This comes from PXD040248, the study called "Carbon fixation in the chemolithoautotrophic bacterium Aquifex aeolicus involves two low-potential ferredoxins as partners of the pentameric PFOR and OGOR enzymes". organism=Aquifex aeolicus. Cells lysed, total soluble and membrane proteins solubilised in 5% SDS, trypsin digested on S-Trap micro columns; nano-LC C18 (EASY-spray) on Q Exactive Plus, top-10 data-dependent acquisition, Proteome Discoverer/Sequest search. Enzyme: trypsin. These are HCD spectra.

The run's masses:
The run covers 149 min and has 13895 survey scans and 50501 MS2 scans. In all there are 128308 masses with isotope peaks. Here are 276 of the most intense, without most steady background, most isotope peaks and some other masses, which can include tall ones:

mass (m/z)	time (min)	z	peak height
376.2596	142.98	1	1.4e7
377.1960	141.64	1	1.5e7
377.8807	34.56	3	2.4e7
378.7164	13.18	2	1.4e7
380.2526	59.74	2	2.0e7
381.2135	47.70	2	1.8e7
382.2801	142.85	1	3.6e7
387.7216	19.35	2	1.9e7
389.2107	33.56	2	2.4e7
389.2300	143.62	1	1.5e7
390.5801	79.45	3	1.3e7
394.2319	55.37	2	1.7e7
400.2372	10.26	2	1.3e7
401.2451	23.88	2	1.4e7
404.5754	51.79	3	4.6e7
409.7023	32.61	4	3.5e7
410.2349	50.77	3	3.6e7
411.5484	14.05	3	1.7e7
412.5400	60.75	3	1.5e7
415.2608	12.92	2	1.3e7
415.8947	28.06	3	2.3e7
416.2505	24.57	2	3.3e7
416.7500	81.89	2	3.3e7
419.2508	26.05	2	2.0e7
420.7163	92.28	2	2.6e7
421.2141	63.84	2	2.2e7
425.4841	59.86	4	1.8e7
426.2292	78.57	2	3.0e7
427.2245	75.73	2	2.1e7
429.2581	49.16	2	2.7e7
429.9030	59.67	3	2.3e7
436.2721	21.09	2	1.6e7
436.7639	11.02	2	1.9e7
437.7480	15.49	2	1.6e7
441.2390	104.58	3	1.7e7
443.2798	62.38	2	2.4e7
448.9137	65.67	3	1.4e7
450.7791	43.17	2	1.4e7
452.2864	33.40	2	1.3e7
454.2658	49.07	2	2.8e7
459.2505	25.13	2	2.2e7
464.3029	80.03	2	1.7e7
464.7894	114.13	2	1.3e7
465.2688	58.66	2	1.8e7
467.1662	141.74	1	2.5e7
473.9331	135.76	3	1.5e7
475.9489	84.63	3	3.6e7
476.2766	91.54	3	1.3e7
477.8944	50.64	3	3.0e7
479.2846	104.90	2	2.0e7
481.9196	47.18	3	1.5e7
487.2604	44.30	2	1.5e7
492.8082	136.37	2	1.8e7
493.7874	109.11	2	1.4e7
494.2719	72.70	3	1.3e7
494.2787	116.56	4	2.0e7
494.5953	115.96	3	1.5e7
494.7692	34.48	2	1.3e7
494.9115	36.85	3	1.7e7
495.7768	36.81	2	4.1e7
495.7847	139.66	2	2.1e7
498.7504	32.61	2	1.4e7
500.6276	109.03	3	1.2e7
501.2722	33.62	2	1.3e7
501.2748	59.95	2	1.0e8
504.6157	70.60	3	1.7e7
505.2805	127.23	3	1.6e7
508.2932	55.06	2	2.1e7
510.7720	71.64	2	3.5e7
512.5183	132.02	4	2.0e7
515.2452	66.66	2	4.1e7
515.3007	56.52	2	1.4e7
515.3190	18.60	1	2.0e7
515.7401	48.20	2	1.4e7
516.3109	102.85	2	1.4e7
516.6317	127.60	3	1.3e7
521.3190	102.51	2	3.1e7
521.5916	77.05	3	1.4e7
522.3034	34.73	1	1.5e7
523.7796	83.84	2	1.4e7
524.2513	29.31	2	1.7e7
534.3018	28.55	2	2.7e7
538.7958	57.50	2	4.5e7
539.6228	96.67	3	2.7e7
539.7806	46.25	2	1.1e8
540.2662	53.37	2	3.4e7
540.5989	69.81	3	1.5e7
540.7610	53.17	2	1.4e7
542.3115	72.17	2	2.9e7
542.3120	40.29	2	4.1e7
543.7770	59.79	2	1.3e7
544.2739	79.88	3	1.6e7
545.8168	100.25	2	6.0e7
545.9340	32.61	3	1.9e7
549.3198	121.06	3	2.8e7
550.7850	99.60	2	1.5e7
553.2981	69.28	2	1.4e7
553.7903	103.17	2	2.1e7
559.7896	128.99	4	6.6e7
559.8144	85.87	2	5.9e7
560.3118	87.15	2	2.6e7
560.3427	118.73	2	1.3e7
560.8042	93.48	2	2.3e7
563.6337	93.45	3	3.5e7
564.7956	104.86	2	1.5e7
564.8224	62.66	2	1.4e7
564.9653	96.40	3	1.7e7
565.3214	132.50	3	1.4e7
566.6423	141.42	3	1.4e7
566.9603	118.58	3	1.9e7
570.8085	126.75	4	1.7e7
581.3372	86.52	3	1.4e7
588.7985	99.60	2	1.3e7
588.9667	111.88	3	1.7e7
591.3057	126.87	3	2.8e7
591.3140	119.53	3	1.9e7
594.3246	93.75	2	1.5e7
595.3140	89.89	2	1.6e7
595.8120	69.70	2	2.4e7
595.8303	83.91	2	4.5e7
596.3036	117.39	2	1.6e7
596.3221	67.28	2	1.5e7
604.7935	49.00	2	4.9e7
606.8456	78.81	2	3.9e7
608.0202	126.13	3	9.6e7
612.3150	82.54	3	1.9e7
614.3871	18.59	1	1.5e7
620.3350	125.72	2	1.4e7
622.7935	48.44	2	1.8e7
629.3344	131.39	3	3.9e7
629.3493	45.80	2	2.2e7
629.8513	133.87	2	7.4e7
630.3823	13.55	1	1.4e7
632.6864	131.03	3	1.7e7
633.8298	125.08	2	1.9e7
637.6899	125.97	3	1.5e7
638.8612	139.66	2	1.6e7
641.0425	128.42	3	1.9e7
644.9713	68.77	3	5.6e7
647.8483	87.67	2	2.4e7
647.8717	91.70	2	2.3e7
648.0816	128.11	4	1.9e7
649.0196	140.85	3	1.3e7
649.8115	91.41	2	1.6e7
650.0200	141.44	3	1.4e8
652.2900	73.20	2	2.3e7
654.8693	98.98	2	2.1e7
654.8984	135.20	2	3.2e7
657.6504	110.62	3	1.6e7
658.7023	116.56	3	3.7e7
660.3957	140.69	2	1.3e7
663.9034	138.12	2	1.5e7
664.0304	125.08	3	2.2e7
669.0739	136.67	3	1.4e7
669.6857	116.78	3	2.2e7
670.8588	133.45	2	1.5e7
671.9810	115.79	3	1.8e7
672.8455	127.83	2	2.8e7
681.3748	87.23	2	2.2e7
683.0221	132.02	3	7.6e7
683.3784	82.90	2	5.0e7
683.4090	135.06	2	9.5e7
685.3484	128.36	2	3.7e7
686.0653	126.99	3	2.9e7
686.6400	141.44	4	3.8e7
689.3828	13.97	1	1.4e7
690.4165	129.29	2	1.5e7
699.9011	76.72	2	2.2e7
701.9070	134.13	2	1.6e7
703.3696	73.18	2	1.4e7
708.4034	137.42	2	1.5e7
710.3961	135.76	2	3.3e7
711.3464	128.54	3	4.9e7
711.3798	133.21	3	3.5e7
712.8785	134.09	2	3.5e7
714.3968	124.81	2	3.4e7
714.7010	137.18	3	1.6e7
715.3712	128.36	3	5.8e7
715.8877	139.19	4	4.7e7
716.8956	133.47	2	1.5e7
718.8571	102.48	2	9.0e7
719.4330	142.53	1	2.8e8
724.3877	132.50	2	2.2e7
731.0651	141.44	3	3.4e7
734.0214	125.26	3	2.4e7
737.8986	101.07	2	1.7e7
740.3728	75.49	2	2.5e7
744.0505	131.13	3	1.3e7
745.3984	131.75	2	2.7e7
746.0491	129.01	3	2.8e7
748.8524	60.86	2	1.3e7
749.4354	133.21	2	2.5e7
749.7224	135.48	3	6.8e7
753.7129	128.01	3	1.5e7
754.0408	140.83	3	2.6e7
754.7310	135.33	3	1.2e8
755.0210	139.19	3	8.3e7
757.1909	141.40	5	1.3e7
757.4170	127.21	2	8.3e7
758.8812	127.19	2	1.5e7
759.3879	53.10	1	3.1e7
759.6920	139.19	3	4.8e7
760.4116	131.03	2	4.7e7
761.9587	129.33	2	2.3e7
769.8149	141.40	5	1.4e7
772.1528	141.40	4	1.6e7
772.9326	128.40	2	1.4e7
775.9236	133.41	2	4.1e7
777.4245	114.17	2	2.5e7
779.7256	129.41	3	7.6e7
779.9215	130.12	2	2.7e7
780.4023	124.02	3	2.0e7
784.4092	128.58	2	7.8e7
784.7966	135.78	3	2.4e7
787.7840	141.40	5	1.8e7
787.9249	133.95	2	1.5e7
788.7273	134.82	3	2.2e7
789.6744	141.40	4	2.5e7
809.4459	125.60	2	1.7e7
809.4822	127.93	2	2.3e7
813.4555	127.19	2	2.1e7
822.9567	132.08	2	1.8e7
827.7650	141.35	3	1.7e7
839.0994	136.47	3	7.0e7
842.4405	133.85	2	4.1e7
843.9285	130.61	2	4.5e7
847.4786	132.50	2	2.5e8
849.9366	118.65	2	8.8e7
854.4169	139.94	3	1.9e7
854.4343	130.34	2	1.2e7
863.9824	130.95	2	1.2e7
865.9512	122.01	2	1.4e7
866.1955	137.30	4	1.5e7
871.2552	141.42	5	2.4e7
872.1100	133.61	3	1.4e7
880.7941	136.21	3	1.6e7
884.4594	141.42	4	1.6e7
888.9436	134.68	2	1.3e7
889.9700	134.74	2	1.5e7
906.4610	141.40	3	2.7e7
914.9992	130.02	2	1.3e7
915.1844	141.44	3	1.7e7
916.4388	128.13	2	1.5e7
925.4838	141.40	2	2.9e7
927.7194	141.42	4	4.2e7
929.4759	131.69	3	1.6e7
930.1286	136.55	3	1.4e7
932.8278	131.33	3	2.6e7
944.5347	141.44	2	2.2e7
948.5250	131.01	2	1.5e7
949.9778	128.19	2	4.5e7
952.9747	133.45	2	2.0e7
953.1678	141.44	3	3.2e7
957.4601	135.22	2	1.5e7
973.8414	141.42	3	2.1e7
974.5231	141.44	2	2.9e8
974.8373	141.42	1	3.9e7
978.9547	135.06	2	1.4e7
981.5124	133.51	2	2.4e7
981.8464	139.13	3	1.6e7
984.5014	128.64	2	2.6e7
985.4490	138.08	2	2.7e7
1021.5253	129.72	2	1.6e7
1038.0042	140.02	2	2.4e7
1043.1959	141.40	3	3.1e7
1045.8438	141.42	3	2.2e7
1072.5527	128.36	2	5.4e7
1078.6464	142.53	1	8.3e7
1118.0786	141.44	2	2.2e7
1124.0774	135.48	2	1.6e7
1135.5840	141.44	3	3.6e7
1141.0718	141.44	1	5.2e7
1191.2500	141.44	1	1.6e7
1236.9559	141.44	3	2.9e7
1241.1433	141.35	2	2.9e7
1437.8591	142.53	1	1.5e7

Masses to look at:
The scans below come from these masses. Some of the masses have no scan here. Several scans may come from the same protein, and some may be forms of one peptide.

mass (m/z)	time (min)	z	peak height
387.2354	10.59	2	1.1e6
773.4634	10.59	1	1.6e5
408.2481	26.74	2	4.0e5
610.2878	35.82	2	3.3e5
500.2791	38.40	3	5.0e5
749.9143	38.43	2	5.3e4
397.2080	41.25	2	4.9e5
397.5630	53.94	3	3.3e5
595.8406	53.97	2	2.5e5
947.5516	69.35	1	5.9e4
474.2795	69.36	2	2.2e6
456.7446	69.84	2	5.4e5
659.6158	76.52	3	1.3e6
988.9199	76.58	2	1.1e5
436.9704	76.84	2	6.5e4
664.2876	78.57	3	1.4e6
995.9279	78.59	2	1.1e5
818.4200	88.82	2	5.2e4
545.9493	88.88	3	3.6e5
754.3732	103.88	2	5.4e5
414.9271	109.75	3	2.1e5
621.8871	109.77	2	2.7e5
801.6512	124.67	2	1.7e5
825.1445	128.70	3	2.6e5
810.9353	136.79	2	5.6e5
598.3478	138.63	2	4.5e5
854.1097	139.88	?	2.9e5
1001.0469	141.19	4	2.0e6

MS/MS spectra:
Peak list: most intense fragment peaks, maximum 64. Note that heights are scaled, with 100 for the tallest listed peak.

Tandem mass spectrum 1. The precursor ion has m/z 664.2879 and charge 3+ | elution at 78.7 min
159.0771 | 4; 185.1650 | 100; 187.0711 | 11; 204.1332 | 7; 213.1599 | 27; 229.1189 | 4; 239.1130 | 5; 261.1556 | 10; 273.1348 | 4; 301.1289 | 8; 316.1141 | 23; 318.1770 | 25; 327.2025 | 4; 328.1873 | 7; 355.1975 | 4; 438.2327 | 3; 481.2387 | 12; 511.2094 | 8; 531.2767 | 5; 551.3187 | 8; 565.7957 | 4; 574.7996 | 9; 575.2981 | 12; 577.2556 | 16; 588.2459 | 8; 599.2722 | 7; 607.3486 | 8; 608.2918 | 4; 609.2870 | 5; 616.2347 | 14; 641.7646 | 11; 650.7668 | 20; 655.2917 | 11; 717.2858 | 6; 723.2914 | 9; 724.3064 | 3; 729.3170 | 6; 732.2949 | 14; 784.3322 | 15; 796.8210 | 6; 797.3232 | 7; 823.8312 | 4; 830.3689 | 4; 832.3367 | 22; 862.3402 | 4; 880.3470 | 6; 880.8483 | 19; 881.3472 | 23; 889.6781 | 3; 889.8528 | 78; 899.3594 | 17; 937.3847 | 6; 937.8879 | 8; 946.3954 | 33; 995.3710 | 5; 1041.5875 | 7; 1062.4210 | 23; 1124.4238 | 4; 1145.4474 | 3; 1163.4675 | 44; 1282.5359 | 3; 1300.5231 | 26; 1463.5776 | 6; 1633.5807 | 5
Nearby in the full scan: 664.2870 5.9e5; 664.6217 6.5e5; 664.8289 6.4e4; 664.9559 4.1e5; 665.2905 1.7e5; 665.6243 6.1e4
Labelled peaks: 204.1332 = y2+, 261.1556 = y3+, 318.1770 = y4+, 481.2387 = y5+, 655.2917 = y6+, 784.3322 = y7+, 899.3594 = y8+, 1062.4210 = y9+, 1163.4675 = y10+, 1300.5231 = y11+, 650.7668 = y11++, 1463.5776 = y12+, 732.2949 = y12++, 796.8210 = y13++, 832.3367 = y14++, 889.8528 = y15++, 946.3954 = y16++, 213.1599 = b2+, 328.1873 = b3+, 881.3472 = y8-H2O+, 1145.4474 = y10-H2O+, 641.7646 = y11-H2O++, 723.2914 = y12-H2O++, 823.8312 = y14-NH3++, 880.8483 = y15-H2O++, 937.3847 = y16-H2O++, 937.8879 = y16-NH3++, 185.1650 = a2+, 159.0771 = DA-CO internal, 187.0711 = DA internal, 229.1189 = LD internal, 239.1130 = HT internal, 273.1348 = YH-CO internal, 301.1289 = YH internal, 316.1141 = DAE internal, 797.3232 = y13++ isotope
Best hit: VLDAEYHTYDEC(pam)YGGGK (90%)

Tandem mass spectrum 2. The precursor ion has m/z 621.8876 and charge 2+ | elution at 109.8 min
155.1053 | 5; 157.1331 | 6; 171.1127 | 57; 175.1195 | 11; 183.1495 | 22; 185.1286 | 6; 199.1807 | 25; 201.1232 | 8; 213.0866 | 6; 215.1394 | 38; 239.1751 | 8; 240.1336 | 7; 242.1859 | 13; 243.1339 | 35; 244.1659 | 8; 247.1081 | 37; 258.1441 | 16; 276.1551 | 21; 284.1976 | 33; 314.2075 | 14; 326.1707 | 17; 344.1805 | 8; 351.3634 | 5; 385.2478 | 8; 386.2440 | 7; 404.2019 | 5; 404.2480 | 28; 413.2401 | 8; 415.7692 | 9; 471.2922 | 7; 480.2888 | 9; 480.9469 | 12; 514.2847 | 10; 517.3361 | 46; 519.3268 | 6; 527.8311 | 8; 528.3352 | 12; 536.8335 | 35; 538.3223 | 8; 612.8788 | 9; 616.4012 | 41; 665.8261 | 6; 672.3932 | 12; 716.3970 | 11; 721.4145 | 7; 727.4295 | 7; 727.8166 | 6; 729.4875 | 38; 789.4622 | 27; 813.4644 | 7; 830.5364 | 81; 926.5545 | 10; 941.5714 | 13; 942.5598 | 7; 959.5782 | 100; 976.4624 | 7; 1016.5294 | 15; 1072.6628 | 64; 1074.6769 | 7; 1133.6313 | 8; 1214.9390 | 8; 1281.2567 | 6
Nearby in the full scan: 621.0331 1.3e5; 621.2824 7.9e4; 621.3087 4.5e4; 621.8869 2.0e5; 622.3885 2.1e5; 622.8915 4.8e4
Labelled peaks: 276.1551 = y2+, 404.2480 = y3+, 517.3361 = y4+, 616.4012 = y5+, 729.4875 = y6+, 830.5364 = y7+, 415.7692 = y7++, 959.5782 = y8+, 480.2888 = y8++, 1072.6628 = y9+, 536.8335 = y9++, 171.1127 = b2+, 284.1976 = b3+, 413.2401 = b4+, 514.2847 = b5+, 258.1441 = y2-H2O+, 386.2440 = y3-H2O+, 941.5714 = y8-H2O+, 942.5598 = y8-NH3+, 471.2922 = y8-H2O++, 527.8311 = y9-H2O++, 612.8788 = parent-H2O++, 215.1394 = TL internal, 242.1859 = LK internal, 243.1339 = LE internal, 314.2075 = TLV internal, 326.1707 = LET-H2O internal, 344.1805 = LET internal
Best hit: GILETLVLKEK (99%)

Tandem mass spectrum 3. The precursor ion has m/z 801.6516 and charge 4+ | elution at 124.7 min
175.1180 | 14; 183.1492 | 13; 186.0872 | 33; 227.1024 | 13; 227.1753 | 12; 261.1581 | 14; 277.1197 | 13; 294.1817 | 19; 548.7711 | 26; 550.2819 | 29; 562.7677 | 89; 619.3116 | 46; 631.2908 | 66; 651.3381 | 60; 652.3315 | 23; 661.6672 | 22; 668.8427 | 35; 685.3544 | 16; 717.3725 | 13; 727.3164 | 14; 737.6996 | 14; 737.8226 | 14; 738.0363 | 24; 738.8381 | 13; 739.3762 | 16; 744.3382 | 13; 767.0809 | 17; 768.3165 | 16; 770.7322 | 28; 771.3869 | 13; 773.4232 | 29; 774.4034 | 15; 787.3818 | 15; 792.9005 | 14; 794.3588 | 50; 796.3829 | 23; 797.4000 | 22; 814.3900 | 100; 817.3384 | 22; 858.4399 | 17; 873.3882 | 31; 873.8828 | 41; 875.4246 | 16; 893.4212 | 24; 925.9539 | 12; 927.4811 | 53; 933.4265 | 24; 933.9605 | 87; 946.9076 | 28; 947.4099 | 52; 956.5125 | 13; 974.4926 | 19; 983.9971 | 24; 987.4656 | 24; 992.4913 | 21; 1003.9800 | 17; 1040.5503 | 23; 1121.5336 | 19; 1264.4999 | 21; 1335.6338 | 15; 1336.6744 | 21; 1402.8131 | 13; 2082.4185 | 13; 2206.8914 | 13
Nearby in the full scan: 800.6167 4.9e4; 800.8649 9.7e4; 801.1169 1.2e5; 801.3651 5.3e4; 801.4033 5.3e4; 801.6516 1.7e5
Labelled peaks: 631.2908 = y5+, 794.3588 = y6+, 893.4212 = y7+, 992.4913 = y8+, 1121.5336 = y9+, 1335.6338 = y11+, 787.3818 = y13++, 933.9605 = y16++, 739.3762 = y19+++, 987.4656 = b9+, 562.7677 = b10++, 619.3116 = b11++, 1336.6744 = b12+, 668.8427 = b12++, 717.3725 = b13++, 661.6672 = b18+++, 737.6996 = b20+++, 770.7322 = b21+++, 875.4246 = y7-H2O+, 974.4926 = y8-H2O+, 925.9539 = b17-NH3++, 294.1817 = VPP internal, 738.0363 = b20+++ isotope
Best hit: KAGWEATGWHIVPPVHTDVEVVYPEEEK as its M+1 isotope (90%)

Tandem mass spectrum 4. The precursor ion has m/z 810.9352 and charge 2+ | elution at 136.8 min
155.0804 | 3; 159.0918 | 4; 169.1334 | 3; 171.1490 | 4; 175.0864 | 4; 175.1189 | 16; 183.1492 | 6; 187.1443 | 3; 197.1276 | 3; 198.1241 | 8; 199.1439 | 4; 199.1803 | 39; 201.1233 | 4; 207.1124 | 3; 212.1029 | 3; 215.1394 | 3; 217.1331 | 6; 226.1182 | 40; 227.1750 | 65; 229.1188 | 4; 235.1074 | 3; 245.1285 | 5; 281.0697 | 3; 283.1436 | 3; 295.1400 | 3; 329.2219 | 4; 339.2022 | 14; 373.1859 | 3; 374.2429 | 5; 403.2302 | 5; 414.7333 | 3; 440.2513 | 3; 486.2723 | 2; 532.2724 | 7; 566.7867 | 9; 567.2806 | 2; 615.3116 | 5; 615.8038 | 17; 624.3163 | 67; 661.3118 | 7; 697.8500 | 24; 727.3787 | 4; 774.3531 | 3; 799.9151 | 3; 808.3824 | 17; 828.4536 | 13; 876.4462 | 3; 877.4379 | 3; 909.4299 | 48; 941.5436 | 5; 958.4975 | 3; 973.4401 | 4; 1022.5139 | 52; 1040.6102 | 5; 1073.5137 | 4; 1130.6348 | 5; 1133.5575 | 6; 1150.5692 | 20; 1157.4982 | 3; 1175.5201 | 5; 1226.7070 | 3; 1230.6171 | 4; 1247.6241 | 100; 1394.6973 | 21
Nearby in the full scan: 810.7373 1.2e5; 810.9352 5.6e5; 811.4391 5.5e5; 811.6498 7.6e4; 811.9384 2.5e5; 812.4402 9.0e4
Labelled peaks: 175.1189 = y1+, 403.2302 = y3+, 532.2724 = y4+, 661.3118 = y5+, 808.3824 = y6+, 909.4299 = y7+, 1022.5139 = y8+, 1150.5692 = y9+, 1247.6241 = y10+, 624.3163 = y10++, 1394.6973 = y11+, 697.8500 = y11++, 227.1750 = b2+, 374.2429 = b3+, 566.7867 = y9-H2O++, 567.2806 = y9-NH3++, 615.3116 = y10-H2O++, 615.8038 = y10-NH3++, 199.1803 = a2+, 187.1443 = LT-CO internal, 197.1276 = LT-H2O internal, 198.1241 = PQ-CO internal, 201.1233 = ID-CO internal, 215.1394 = LT internal, 217.1331 = FP-CO internal, 226.1182 = PQ internal, 229.1188 = ID internal, 245.1285 = FP internal, 339.2022 = PQL internal, 373.1859 = FPQ internal, 440.2513 = PQLT internal, 486.2723 = LFPQ internal
Best hit: ILFPQLTFEEIDR (99%)

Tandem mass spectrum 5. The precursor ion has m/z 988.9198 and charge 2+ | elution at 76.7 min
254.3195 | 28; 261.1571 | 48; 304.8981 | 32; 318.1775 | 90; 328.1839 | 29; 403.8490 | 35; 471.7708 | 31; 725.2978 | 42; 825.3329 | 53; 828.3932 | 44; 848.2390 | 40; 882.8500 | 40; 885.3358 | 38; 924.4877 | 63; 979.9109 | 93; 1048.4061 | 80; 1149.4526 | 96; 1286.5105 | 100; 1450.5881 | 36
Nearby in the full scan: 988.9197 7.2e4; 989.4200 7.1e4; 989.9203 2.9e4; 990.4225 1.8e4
Relative to scan 1, the neutral mass is about 14.02 Da lighter. The peaks in common include that scan's b3+, y3+ and y4+. Moved by the same mass, divided by the ion's charge: that scan's y8+ to 885.3358, y9+ to 1048.4061, y10+ to 1149.4526, y11+ to 1286.5105, y12++ to 725.2978.
Labelled peaks: 261.1571 = y3+, 318.1775 = y4+, 885.3358 = y8+, 1048.4061 = y9+, 1149.4526 = y10+, 1286.5105 = y11+, 725.2978 = y12++, 825.3329 = y14++, 882.8500 = y15++, 328.1839 = b3+, 828.3932 = b7+, 979.9109 = parent-H2O++
Best hit: VLDAEYHTYDEC(cam)YGGGK (99%)

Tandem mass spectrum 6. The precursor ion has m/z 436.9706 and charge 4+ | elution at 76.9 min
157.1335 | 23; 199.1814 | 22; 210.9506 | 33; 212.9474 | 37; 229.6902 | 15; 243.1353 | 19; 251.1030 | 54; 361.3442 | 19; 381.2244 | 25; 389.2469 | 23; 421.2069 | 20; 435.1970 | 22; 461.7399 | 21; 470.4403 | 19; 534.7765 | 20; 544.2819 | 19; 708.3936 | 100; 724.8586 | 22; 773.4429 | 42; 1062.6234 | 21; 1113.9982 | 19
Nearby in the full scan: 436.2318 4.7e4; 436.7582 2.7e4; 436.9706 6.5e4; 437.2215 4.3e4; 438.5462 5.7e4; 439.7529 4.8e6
Labelled peaks: 381.2244 = y6++, 534.7765 = y8++, 435.1970 = b3+, 251.1030 = a2+
Best hit: DYRIEFC(cam)HLHNIK (75%)

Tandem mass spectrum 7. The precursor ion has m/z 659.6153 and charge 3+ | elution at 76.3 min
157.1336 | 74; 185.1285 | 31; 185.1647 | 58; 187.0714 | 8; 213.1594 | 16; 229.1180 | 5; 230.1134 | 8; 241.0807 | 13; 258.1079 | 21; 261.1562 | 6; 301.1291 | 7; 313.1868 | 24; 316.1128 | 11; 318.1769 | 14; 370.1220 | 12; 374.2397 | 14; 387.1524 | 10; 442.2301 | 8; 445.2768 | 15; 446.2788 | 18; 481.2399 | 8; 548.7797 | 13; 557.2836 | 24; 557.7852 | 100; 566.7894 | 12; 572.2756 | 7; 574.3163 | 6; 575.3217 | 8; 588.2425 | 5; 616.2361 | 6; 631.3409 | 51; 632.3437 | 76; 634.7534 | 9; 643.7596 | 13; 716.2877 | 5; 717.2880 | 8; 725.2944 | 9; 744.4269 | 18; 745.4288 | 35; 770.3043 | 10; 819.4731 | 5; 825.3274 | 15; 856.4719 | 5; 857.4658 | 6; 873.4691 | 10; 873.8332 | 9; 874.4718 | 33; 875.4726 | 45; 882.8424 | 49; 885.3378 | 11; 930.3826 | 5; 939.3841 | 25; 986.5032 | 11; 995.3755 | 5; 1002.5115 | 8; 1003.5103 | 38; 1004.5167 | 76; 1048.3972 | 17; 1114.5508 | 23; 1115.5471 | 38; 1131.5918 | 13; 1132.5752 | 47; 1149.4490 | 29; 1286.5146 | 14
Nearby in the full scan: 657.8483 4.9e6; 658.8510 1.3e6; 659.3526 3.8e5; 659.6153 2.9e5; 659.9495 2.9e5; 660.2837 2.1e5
Same neutral mass as scan 5, in a different charge state and at about the same time. The peaks in common include that scan's y4+, y8+, y9+, y10+, y11+, y12++, y14++ and y15++.
Labelled peaks: 261.1562 = y3+, 318.1769 = y4+, 481.2399 = y5+, 770.3043 = y7+, 885.3378 = y8+, 1048.3972 = y9+, 1149.4490 = y10+, 1286.5146 = y11+, 643.7596 = y11++, 725.2944 = y12++, 825.3274 = y14++, 882.8424 = y15++, 939.3841 = y16++, 213.1594 = b2+, 634.7534 = y11-H2O++, 716.2877 = y12-H2O++, 873.8332 = y15-H2O++, 930.3826 = y16-H2O++, 185.1647 = a2+, 316.1128 = DAE internal
Best hit: VLDAEYHTYDEC(cam)YGGGK (99%)

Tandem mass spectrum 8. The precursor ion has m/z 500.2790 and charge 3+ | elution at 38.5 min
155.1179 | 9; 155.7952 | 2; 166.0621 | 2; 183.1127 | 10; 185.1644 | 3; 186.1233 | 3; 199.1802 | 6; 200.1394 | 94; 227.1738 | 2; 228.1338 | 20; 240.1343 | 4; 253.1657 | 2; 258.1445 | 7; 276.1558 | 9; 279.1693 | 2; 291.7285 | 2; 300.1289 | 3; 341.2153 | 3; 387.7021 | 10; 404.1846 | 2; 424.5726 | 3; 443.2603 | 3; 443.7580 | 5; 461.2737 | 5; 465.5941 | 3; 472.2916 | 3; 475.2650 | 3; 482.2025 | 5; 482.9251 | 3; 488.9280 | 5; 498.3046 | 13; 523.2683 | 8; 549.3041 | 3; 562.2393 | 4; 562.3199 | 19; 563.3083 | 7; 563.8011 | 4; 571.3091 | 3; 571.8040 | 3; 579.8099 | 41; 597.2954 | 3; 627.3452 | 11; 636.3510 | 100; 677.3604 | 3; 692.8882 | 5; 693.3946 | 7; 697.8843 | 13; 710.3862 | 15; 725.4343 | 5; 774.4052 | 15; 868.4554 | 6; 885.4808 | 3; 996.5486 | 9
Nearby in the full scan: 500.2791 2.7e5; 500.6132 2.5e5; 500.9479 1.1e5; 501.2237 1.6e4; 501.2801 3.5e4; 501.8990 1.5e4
Labelled peaks: 276.1558 = y2+, 461.2737 = y4+, 562.3199 = y5+, 774.4052 = y7+, 387.7021 = y7++, 523.2683 = y9++, 579.8099 = y10++, 636.3510 = y11++, 424.5726 = y11+++, 692.8882 = y12++, 228.1338 = b2+, 341.2153 = b3+, 725.4343 = b6+, 258.1445 = y2-H2O+, 443.2603 = y4-H2O+, 627.3452 = y11-H2O++, 200.1394 = a2+, 186.1233 = GK internal, 199.1802 = II-CO internal, 227.1738 = II internal, 498.3046 = IIRD internal, 693.3946 = y12++ isotope
Best hit: NIIIRDPDTGKEK (99%)

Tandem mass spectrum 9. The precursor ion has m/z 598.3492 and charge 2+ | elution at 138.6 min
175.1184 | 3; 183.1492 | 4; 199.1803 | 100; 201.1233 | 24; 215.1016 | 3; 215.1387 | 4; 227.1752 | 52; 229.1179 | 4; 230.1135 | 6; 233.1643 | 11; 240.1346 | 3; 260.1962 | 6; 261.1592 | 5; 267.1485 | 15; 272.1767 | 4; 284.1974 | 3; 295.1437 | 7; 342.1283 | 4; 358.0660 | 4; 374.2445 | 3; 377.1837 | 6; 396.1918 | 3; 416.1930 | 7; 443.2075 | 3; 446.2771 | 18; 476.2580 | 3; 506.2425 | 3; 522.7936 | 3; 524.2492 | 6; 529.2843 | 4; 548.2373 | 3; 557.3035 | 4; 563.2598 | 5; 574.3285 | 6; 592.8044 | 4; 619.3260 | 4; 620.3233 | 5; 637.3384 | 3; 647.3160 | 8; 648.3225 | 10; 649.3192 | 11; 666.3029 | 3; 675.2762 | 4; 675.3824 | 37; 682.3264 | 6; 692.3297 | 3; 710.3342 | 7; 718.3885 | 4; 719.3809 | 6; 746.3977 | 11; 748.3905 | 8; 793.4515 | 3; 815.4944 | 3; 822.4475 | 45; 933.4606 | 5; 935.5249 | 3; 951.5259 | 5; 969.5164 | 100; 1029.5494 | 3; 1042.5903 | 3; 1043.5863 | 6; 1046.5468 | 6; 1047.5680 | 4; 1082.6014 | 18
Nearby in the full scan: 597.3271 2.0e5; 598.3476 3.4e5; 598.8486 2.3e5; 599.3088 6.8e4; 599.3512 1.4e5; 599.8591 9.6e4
Labelled peaks: 260.1962 = y2+, 446.2771 = y3+, 574.3285 = y4+, 675.3824 = y5+, 822.4475 = y6+, 969.5164 = y7+, 1082.6014 = y8+, 227.1752 = b2+, 374.2445 = b3+, 557.3035 = y4-NH3+, 476.2580 = y7-H2O++, 199.1803 = a2+, 230.1135 = TQ internal, 233.1643 = LF-CO internal, 261.1592 = LF internal, 267.1485 = FF-CO internal, 295.1437 = FF internal, 377.1837 = FTQ internal, 396.1918 = FFT internal, 416.1930 = TQW internal, 524.2492 = FFTQ internal, 563.2598 = FTQW internal
Best hit: ILFFTQWLK (99%)

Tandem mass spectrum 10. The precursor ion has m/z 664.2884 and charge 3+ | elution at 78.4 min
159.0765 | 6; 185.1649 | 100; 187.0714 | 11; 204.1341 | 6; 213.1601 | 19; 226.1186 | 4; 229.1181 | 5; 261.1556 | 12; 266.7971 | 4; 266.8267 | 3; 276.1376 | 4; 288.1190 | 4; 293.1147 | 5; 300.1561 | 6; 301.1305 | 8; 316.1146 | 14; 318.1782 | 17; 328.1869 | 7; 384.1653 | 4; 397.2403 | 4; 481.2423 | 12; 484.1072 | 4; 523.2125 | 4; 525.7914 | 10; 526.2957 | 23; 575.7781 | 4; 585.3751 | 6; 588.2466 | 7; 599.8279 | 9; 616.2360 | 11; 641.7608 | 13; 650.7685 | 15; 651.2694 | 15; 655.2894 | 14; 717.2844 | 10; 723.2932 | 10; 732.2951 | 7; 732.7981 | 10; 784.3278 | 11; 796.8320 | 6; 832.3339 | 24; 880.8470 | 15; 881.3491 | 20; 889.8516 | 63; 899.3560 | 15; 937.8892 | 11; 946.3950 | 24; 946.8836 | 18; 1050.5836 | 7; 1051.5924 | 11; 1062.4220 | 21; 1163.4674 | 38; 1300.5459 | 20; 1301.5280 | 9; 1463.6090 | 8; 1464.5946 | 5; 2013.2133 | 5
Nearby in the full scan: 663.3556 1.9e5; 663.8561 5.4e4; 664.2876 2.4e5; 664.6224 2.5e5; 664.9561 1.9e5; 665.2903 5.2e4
Same precursor as scan 1 and at about the same time. Recurring here: that scan's y8+, y9+, y10+, y11++, y12++, y14++, y15++ and y16++.
Labelled peaks: 204.1341 = y2+, 261.1556 = y3+, 318.1782 = y4+, 481.2423 = y5+, 655.2894 = y6+, 784.3278 = y7+, 899.3560 = y8+, 1062.4220 = y9+, 1163.4674 = y10+, 650.7685 = y11++, 732.2951 = y12++, 832.3339 = y14++, 889.8516 = y15++, 946.3950 = y16++, 213.1601 = b2+, 328.1869 = b3+, 881.3491 = y8-H2O+, 641.7608 = y11-H2O++, 723.2932 = y12-H2O++, 880.8470 = y15-H2O++, 937.8892 = y16-NH3++, 185.1649 = a2+, 159.0765 = DA-CO internal, 187.0714 = DA internal, 229.1181 = LD internal, 293.1147 = EY internal, 300.1561 = LDA internal, 301.1305 = YH internal, 316.1146 = DAE internal, 651.2694 = y11++ isotope, 732.7981 = y12++ isotope
Best hit: VLDAEYHTYDEC(pam)YGGGK (90%)

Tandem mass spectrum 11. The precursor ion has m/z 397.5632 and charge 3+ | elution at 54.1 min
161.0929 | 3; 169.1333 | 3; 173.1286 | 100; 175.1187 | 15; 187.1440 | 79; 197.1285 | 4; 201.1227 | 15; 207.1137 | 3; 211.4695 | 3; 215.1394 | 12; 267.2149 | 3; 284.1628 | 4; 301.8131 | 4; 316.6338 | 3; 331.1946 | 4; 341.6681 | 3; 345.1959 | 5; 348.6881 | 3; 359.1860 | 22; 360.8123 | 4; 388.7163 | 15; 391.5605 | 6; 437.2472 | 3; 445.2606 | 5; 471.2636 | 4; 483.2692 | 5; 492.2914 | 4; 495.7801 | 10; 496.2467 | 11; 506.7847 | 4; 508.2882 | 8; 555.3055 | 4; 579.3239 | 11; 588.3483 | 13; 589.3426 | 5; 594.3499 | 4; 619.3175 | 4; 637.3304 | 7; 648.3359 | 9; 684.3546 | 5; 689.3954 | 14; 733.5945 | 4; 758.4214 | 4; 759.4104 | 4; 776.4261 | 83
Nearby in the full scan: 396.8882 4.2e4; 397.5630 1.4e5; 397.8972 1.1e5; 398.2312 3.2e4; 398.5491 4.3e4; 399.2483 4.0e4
Labelled peaks: 588.3483 = y5+, 689.3954 = y6+, 345.1959 = y6++, 776.4261 = y7+, 388.7163 = y7++, 445.2606 = y8++, 495.7801 = y9++, 201.1227 = b2+, 758.4214 = y7-H2O+, 759.4104 = y7-NH3+, 284.1628 = b3-H2O+, 173.1286 = a2+, 391.5605 = parent-H2O+++, 187.1440 = LT-CO internal, 197.1285 = LT-H2O internal, 215.1394 = LT internal
Best hit: SLTISTGLRDK (99%)

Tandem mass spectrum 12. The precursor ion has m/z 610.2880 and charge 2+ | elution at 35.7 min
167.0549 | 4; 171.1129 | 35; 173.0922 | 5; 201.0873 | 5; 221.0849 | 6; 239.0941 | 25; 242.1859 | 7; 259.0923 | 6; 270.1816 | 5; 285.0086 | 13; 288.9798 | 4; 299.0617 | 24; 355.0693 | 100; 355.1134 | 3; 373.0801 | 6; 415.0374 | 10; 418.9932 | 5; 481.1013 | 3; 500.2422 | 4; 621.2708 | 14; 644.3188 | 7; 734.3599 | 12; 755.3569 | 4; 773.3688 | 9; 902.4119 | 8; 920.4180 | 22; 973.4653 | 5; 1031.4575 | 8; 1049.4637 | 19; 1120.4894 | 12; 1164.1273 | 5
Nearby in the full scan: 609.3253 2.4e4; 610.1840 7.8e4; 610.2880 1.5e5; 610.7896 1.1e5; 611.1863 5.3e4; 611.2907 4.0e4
Labelled peaks: 621.2708 = y5+, 734.3599 = y6+, 920.4180 = y8+, 1049.4637 = y9+, 1120.4894 = y10+, 171.1129 = b2+, 259.0923 = y2-H2O+, 902.4119 = y8-H2O+, 1031.4575 = y9-H2O+
Best hit: VAEGELKSEEE (99%)

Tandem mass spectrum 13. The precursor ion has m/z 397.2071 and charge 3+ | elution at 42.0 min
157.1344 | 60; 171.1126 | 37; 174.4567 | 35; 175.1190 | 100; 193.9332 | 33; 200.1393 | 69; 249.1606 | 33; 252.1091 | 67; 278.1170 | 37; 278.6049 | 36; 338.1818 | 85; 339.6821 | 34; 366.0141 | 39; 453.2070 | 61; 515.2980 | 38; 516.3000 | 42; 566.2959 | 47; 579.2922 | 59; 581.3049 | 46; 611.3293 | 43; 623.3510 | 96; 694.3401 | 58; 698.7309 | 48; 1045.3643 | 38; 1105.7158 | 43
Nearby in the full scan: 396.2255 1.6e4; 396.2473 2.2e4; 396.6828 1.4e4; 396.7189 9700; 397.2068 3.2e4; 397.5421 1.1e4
Labelled peaks: 175.1190 = y1+, 338.1818 = y2+, 453.2070 = y3+, 581.3049 = y4+, 339.6821 = y5++, 252.1091 = b2+
Best hit: NHLFPKDYR (95%)

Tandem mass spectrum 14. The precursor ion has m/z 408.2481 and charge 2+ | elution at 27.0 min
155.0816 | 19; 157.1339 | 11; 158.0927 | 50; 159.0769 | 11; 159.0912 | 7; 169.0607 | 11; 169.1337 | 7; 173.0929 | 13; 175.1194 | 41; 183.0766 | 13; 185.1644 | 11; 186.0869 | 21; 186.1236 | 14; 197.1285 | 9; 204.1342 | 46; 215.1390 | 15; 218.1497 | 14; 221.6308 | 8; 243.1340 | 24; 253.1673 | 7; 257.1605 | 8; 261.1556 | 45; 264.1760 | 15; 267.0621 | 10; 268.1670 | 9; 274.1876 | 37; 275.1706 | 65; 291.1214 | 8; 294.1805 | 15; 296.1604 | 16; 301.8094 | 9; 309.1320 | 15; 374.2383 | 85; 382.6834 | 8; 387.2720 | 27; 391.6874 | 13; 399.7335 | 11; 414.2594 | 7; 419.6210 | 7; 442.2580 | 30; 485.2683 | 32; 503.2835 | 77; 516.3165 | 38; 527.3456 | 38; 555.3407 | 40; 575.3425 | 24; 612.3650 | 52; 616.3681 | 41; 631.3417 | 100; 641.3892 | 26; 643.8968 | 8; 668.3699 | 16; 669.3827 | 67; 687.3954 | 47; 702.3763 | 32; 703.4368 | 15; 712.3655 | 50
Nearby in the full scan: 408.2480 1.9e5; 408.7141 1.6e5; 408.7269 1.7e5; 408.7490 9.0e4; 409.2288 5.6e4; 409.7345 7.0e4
Labelled peaks: 204.1342 = y2+, 261.1556 = y3+, 374.2383 = y4+, 442.2580 = b3+, 555.3407 = b4+, 612.3650 = b5+, 669.3827 = b6+, 186.1236 = y2-H2O+, 414.2594 = a3+, 527.3456 = a4+, 641.3892 = a6+, 399.7335 = parent-NH3++, 159.0912 = imm(W)
Best hit: RVWIGGK (90%)

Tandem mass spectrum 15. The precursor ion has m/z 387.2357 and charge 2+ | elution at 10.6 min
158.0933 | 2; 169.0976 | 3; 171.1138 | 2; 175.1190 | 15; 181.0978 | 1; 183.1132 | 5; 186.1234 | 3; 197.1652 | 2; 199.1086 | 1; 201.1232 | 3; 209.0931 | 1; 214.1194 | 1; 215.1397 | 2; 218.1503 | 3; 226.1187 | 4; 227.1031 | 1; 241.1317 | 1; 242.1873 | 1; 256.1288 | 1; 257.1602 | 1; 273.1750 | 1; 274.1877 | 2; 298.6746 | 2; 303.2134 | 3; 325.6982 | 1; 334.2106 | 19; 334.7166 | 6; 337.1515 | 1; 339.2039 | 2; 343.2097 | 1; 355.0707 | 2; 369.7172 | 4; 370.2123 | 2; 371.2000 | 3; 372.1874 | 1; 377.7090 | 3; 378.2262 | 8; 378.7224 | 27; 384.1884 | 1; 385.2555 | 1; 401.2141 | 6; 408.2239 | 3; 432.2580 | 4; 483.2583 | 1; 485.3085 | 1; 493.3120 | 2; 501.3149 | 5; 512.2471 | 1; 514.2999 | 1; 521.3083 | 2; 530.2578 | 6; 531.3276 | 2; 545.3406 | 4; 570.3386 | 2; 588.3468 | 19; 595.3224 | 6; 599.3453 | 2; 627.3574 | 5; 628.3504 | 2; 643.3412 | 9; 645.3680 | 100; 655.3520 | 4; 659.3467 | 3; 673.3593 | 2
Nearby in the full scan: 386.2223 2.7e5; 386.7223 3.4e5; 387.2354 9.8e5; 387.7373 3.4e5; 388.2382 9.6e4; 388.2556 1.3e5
Labelled peaks: 175.1190 = y1+, 274.1877 = y2+, 501.3149 = y4+, 588.3468 = y5+, 645.3680 = y6+, 186.1234 = b2+, 599.3453 = b6+, 158.0933 = y1-NH3+, 257.1602 = y2-NH3+, 371.2000 = y3-NH3+, 570.3386 = y5-H2O+, 627.3574 = y6-H2O+, 169.0976 = b2-NH3+, 256.1288 = b3-NH3+, 483.2583 = b5-NH3+, 378.2262 = parent-H2O++, 378.7224 = parent-NH3++, 183.1132 = SI-H2O internal, 201.1232 = SI internal, 214.1194 = NV internal, 372.1874 = GSIN internal
Best hit: KGSINVR (99%)

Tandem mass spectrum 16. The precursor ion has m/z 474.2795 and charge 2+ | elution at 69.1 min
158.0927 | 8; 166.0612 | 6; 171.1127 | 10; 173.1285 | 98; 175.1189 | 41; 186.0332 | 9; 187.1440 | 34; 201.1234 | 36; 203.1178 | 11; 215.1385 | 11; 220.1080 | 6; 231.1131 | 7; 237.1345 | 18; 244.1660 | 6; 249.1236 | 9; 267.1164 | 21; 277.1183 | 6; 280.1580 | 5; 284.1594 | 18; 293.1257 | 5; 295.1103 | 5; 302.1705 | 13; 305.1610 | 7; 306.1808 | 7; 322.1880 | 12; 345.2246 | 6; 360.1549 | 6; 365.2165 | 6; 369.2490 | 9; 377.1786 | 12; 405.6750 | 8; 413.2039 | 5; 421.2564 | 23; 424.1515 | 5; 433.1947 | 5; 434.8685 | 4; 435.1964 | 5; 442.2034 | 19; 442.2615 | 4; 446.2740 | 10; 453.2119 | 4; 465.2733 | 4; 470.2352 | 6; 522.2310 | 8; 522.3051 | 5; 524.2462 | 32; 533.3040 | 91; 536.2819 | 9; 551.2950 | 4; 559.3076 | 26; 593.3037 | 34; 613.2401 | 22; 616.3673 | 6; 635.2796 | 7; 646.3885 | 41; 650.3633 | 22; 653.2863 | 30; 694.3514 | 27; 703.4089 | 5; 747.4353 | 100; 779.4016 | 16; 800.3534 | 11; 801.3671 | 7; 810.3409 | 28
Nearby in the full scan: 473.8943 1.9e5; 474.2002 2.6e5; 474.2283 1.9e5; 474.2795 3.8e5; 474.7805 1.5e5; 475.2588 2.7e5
Compared with scan 11, the neutral mass is about 243.12 Da lighter. Recurring here: that scan's b2+. Shifted by that mass: that scan's y5+ to 345.2246 (y3+ here), y6+ to 446.2740 (y4+ here), y7+ to 533.3040 (y5+ here).
Labelled peaks: 175.1189 = y1+, 345.2246 = y3+, 446.2740 = y4+, 533.3040 = y5+, 646.3885 = y6+, 747.4353 = y7+, 201.1234 = b2+, 302.1705 = b3+, 158.0927 = y1-NH3+, 365.2165 = y7-H2O++, 284.1594 = b3-H2O+, 173.1285 = a2+, 465.2733 = parent-H2O++, 171.1127 = GL internal, 187.1440 = LT-CO internal, 215.1385 = LT internal
Best hit: SLTISTGLR (99%)
Probably co-isolated: M(ox)FEFSDR/2 at m/z 474.20, with 295.1103 = b2+, 377.1786 = y3+, 424.1515 = b3+, 524.2462 = y4+, 653.2863 = y5+, 800.3534 = y6+

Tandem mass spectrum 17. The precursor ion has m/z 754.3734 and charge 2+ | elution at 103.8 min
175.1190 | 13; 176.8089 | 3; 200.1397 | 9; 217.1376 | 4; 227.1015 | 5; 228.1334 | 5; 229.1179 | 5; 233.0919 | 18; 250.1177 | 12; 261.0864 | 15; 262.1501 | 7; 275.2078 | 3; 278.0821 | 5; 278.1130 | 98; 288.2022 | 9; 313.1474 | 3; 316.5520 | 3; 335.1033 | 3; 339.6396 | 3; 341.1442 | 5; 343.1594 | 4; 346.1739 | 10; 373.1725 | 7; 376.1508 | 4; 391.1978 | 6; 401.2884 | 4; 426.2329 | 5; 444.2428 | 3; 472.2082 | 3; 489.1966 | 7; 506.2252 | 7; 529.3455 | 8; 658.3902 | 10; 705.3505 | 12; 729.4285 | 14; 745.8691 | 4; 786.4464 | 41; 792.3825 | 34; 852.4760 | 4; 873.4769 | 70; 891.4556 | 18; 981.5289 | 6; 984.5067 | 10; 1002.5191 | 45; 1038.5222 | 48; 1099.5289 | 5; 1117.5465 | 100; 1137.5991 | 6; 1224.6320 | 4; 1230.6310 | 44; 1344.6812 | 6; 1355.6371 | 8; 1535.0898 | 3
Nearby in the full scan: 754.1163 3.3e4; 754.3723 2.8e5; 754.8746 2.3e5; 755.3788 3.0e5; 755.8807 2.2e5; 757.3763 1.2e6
Labelled peaks: 175.1190 = y1+, 288.2022 = y2+, 401.2884 = y3+, 529.3455 = y4+, 658.3902 = y5+, 729.4285 = y6+, 786.4464 = y7+, 873.4769 = y8+, 1002.5191 = y9+, 1117.5465 = y10+, 1230.6310 = y11+, 1344.6812 = y12+, 278.1130 = b2+, 391.1978 = b3+, 506.2252 = b4+, 984.5067 = y9-H2O+, 1099.5289 = y10-H2O+, 261.0864 = b2-NH3+, 489.1966 = b4-NH3+, 250.1177 = a2+, 200.1397 = NI-CO internal, 228.1334 = NI internal, 229.1179 = ID internal, 343.1594 = NID internal
Best hit: YNIDESGAEQILR (99%)

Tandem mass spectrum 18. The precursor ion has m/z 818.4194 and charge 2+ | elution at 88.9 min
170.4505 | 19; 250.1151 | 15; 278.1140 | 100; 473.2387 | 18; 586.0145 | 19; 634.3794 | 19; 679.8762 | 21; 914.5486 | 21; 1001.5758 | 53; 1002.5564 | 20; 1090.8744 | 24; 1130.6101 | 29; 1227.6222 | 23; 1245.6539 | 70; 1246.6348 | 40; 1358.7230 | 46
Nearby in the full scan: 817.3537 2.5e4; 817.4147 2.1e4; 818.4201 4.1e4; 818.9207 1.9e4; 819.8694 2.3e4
Relative to scan 17, the neutral mass is about 128.09 Da heavier. Shared peaks include scan 17's b2+. Shifted by that mass: scan 17's y7+ to 914.5486 (y8+ here), y8+ to 1001.5758 (y9+ here), y9+ to 1130.6101 (y10+ here), y10+ to 1245.6539 (y11+ here), y11+ to 1358.7230 (y12+ here).
Labelled peaks: 914.5486 = y8+, 1001.5758 = y9+, 1130.6101 = y10+, 1245.6539 = y11+, 1358.7230 = y12+, 679.8762 = y12++, 278.1140 = b2+, 1227.6222 = y11-H2O+, 250.1151 = a2+
Best hit: YNIDESGAEQILRK (90%)

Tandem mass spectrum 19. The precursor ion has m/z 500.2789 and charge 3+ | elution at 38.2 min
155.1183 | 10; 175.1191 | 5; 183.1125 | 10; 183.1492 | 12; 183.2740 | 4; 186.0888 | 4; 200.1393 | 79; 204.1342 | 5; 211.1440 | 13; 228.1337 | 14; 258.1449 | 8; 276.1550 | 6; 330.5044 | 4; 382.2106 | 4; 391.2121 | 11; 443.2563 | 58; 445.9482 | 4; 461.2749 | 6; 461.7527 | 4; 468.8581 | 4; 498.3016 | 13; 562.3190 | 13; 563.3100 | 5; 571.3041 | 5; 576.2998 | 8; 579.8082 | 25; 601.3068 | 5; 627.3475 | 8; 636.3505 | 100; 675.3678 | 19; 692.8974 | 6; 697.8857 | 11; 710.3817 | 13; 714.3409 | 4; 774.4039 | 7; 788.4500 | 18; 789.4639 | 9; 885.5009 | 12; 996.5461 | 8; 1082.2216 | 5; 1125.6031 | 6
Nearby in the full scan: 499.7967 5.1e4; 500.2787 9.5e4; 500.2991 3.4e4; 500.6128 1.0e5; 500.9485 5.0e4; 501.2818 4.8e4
Same precursor as scan 8 and at about the same time. The peaks in common include that scan's b2+, y2+, y4+, y5+, y7+, y10++, y11++ and y12++.
Labelled peaks: 276.1550 = y2+, 461.2749 = y4+, 562.3190 = y5+, 774.4039 = y7+, 579.8082 = y10++, 636.3505 = y11++, 692.8974 = y12++, 228.1337 = b2+, 258.1449 = y2-H2O+, 443.2563 = y4-H2O+, 627.3475 = y11-H2O++, 200.1393 = a2+, 498.3016 = IIRD internal
Best hit: NIIIRDPDTGKEK (99%)
Probably co-isolated: LPIVDKEGK/2 at m/z 499.80, with 204.1342 = y2+, 211.1440 = b2+, 576.2998 = y5+, 675.3678 = y6+, 788.4500 = y7+, 885.5009 = y8+

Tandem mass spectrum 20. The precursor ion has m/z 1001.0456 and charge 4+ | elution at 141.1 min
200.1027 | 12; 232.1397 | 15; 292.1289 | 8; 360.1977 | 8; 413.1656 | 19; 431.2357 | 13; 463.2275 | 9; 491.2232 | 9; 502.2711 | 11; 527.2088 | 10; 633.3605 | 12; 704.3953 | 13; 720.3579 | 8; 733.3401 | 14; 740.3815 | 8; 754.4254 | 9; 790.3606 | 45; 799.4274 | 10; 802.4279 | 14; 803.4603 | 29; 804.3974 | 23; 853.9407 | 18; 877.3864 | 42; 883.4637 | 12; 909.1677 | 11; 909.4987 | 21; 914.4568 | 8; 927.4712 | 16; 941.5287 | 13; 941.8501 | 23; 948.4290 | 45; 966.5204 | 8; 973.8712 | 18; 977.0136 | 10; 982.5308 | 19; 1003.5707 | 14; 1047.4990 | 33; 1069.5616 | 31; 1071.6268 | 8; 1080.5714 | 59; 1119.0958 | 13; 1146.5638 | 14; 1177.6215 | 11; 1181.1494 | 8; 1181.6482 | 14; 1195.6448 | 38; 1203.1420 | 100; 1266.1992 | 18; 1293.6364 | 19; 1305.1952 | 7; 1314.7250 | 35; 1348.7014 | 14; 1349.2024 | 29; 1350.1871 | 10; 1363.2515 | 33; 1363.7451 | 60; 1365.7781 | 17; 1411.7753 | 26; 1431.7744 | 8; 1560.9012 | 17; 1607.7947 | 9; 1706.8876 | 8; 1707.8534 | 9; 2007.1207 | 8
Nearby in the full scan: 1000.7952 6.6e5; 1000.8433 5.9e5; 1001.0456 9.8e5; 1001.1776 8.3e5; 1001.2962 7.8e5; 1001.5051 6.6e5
Labelled peaks: 1560.9012 = y13+, 1003.5707 = y17++, 1266.1992 = y22++, 1314.7250 = y23++, 1363.2515 = y24++, 909.1677 = y24+++, 1411.7753 = y25++, 941.5287 = y25+++, 973.8712 = y26+++, 633.3605 = b5+, 704.3953 = b6+, 803.4603 = b7+, 966.5204 = b8+, 1080.5714 = b10+, 1177.6215 = b11+, 883.4637 = b17++, 909.4987 = y24+++ isotope, 1363.7451 = y24++ isotope
Best hit: KEYLVAVYGGPPPPPEAVEPGYKPVPVYEILINYIK as its M+2 isotope (90%)

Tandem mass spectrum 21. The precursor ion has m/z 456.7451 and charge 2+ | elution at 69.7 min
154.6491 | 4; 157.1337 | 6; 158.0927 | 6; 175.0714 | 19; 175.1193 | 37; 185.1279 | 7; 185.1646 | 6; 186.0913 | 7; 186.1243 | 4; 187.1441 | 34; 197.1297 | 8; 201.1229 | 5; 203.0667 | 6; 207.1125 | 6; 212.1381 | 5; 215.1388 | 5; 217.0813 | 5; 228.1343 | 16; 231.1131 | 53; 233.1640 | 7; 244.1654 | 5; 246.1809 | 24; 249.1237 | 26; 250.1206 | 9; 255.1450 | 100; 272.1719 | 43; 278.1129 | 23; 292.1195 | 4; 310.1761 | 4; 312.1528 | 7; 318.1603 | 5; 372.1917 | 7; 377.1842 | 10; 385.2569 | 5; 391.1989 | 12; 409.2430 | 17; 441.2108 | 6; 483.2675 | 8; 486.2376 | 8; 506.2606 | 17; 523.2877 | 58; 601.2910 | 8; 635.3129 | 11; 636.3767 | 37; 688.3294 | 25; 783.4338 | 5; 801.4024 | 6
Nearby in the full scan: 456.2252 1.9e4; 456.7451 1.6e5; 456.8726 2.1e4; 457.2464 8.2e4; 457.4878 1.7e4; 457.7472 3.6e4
Labelled peaks: 246.1809 = y2+, 409.2430 = y3+, 523.2877 = y4+, 636.3767 = y5+, 783.4338 = y6+, 506.2606 = y4-NH3+, 310.1761 = y5-NH3++, 372.1917 = b3-H2O+, 486.2376 = b4-H2O+, 249.1237 = a2+, 377.1842 = NYV internal, 391.1989 = INY internal
Best hit: EFINYVK (99%)

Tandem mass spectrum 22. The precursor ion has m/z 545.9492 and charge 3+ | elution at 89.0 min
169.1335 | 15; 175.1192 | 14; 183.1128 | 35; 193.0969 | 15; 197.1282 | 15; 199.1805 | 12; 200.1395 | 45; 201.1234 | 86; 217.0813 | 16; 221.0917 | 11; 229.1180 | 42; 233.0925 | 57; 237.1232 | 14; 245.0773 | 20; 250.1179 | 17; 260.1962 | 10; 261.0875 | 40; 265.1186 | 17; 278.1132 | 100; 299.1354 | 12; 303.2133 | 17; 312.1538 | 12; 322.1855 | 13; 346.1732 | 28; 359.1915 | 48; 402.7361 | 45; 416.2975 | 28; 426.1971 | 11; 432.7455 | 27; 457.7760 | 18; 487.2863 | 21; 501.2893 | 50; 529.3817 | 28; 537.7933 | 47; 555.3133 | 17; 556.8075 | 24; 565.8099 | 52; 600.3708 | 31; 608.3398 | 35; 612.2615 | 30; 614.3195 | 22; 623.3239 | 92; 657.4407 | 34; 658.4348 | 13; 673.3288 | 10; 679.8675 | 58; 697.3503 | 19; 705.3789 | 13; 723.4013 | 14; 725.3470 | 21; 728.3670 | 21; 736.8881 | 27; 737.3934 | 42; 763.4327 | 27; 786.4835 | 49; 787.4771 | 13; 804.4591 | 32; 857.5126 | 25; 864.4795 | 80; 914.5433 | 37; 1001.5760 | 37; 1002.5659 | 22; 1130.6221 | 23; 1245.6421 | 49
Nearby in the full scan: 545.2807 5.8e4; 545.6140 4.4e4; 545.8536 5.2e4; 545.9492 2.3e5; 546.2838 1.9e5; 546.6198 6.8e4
Same neutral mass as scan 18, at another charge and at about the same time. Shared peaks include scan 18's b2+, y8+, y9+, y10+, y11+ and y12++.
Labelled peaks: 303.2133 = y2+, 416.2975 = y3+, 529.3817 = y4+, 657.4407 = y5+, 786.4835 = y6+, 857.5126 = y7+, 914.5433 = y8+, 457.7760 = y8++, 1001.5760 = y9+, 501.2893 = y9++, 1130.6221 = y10+, 565.8099 = y10++, 1245.6421 = y11+, 623.3239 = y11++, 679.8675 = y12++, 736.8881 = y13++, 278.1132 = b2+, 200.1395 = y3-NH3++, 556.8075 = y10-H2O++, 614.3195 = y11-H2O++, 261.0875 = b2-NH3+, 250.1179 = a2+, 201.1234 = ID-CO internal, 217.0813 = ES internal, 229.1180 = ID internal, 245.0773 = DE internal, 737.3934 = y13++ isotope
Best hit: YNIDESGAEQILRK (99%)

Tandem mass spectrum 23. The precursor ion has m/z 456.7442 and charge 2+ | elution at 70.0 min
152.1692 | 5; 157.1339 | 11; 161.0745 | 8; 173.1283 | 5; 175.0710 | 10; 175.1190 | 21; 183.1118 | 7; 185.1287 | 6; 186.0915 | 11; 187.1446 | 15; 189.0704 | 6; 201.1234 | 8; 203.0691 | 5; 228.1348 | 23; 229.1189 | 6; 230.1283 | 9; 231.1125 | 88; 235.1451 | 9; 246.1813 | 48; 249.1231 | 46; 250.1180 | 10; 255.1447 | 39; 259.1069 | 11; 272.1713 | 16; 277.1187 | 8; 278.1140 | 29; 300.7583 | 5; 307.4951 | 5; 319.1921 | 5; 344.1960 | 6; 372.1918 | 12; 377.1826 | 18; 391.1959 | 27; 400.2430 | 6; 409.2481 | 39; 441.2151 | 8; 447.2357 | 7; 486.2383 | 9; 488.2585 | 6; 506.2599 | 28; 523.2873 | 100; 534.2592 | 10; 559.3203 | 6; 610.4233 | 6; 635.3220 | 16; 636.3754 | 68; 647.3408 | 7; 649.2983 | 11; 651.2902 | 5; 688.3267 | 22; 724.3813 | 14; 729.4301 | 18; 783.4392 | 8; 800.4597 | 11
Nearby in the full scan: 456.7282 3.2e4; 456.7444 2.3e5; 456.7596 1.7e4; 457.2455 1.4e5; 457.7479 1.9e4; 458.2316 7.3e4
Same precursor as scan 21 and at about the same time. Recurring here: scan 21's y2+, y3+, y4+, y5+ and y6+.
Labelled peaks: 246.1813 = y2+, 409.2481 = y3+, 523.2873 = y4+, 636.3754 = y5+, 783.4392 = y6+, 277.1187 = b2+, 506.2599 = y4-NH3+, 259.1069 = b2-H2O+, 372.1918 = b3-H2O+, 486.2383 = b4-H2O+, 649.2983 = b5-H2O+, 249.1231 = a2+, 228.1348 = IN internal, 250.1180 = NY-CO internal, 278.1140 = NY internal, 377.1826 = NYV internal, 391.1959 = INY internal
Best hit: EFINYVK (99%)

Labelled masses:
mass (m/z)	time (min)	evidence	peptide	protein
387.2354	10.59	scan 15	KGSINVR	soxB
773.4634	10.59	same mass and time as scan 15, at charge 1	KGSINVR	soxB
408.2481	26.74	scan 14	RVWIGGK	soxB
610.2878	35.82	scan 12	VAEGELKSEEE	CRISPR type III-B/RAMP module-associated protein Cmr5 (O66705)
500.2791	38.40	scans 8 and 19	NIIIRDPDTGKEK	aq_1545
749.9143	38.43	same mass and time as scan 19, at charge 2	NIIIRDPDTGKEK	aq_1545
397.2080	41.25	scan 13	NHLFPKDYR	aq_1545
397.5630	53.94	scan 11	SLTISTGLRDK	aq_1545
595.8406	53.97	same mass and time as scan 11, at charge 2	SLTISTGLRDK	aq_1545
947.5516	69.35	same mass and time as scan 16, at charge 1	SLTISTGLR	aq_1545
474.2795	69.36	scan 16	SLTISTGLR	aq_1545
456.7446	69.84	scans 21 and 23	EFINYVK	aq_1545
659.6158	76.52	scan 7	VLDAEYHTYDEC(cam)YGGGK	soxB
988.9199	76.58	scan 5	VLDAEYHTYDEC(cam)YGGGK	soxB
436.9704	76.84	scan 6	DYRIEFC(cam)HLHNIK (uncertain)	aq_1545, if the peptide is right
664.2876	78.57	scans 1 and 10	VLDAEYHTYDEC(pam)YGGGK	soxB
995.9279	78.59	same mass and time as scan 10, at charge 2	VLDAEYHTYDEC(pam)YGGGK	soxB
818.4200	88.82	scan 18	YNIDESGAEQILRK	aq_1545
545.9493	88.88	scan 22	YNIDESGAEQILRK	aq_1545
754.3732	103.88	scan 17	YNIDESGAEQILR	aq_1545
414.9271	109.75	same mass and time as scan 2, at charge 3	GILETLVLKEK	aq_1545
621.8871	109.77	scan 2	GILETLVLKEK	aq_1545
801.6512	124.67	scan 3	KAGWEATGWHIVPPVHTDVEVVYPEEEK as its M+1 isotope	aq_1545
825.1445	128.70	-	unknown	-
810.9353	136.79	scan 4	ILFPQLTFEEIDR	aq_1545
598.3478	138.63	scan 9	ILFFTQWLK	CRISPR type III-B/RAMP module-associated protein Cmr5 (O66705)
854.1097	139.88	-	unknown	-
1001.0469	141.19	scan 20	KEYLVAVYGGPPPPPEAVEPGYKPVPVYEILINYIK as its M+2 isotope	soxB

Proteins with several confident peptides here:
- Scans 1, 5, 7, 10, 14, 15 and 20: 4 peptides of Sulfur oxidation protein SoxB (soxB, O67671). These scans cover residues 514-520, 526-561, 563-569 and 576-592 of its 592 residues.
- Scans 2, 3, 4, 8, 11, 13, 16, 17, 18, 19, 21, 22 and 23: 10 peptides of Uncharacterized protein aq_1545 (aq_1545, O67499). These scans cover residues 5-15, 43-51, 129-141, 148-154, 213-225, 256-296 and 388-398 of its 477 residues. Scan 6 may belong here too.
- Scans 9 and 12: 2 peptides of CRISPR type III-B/RAMP module-associated protein Cmr5 (aq_384, O66705). These scans cover residues 113-121 and 123-133 of its 133 residues.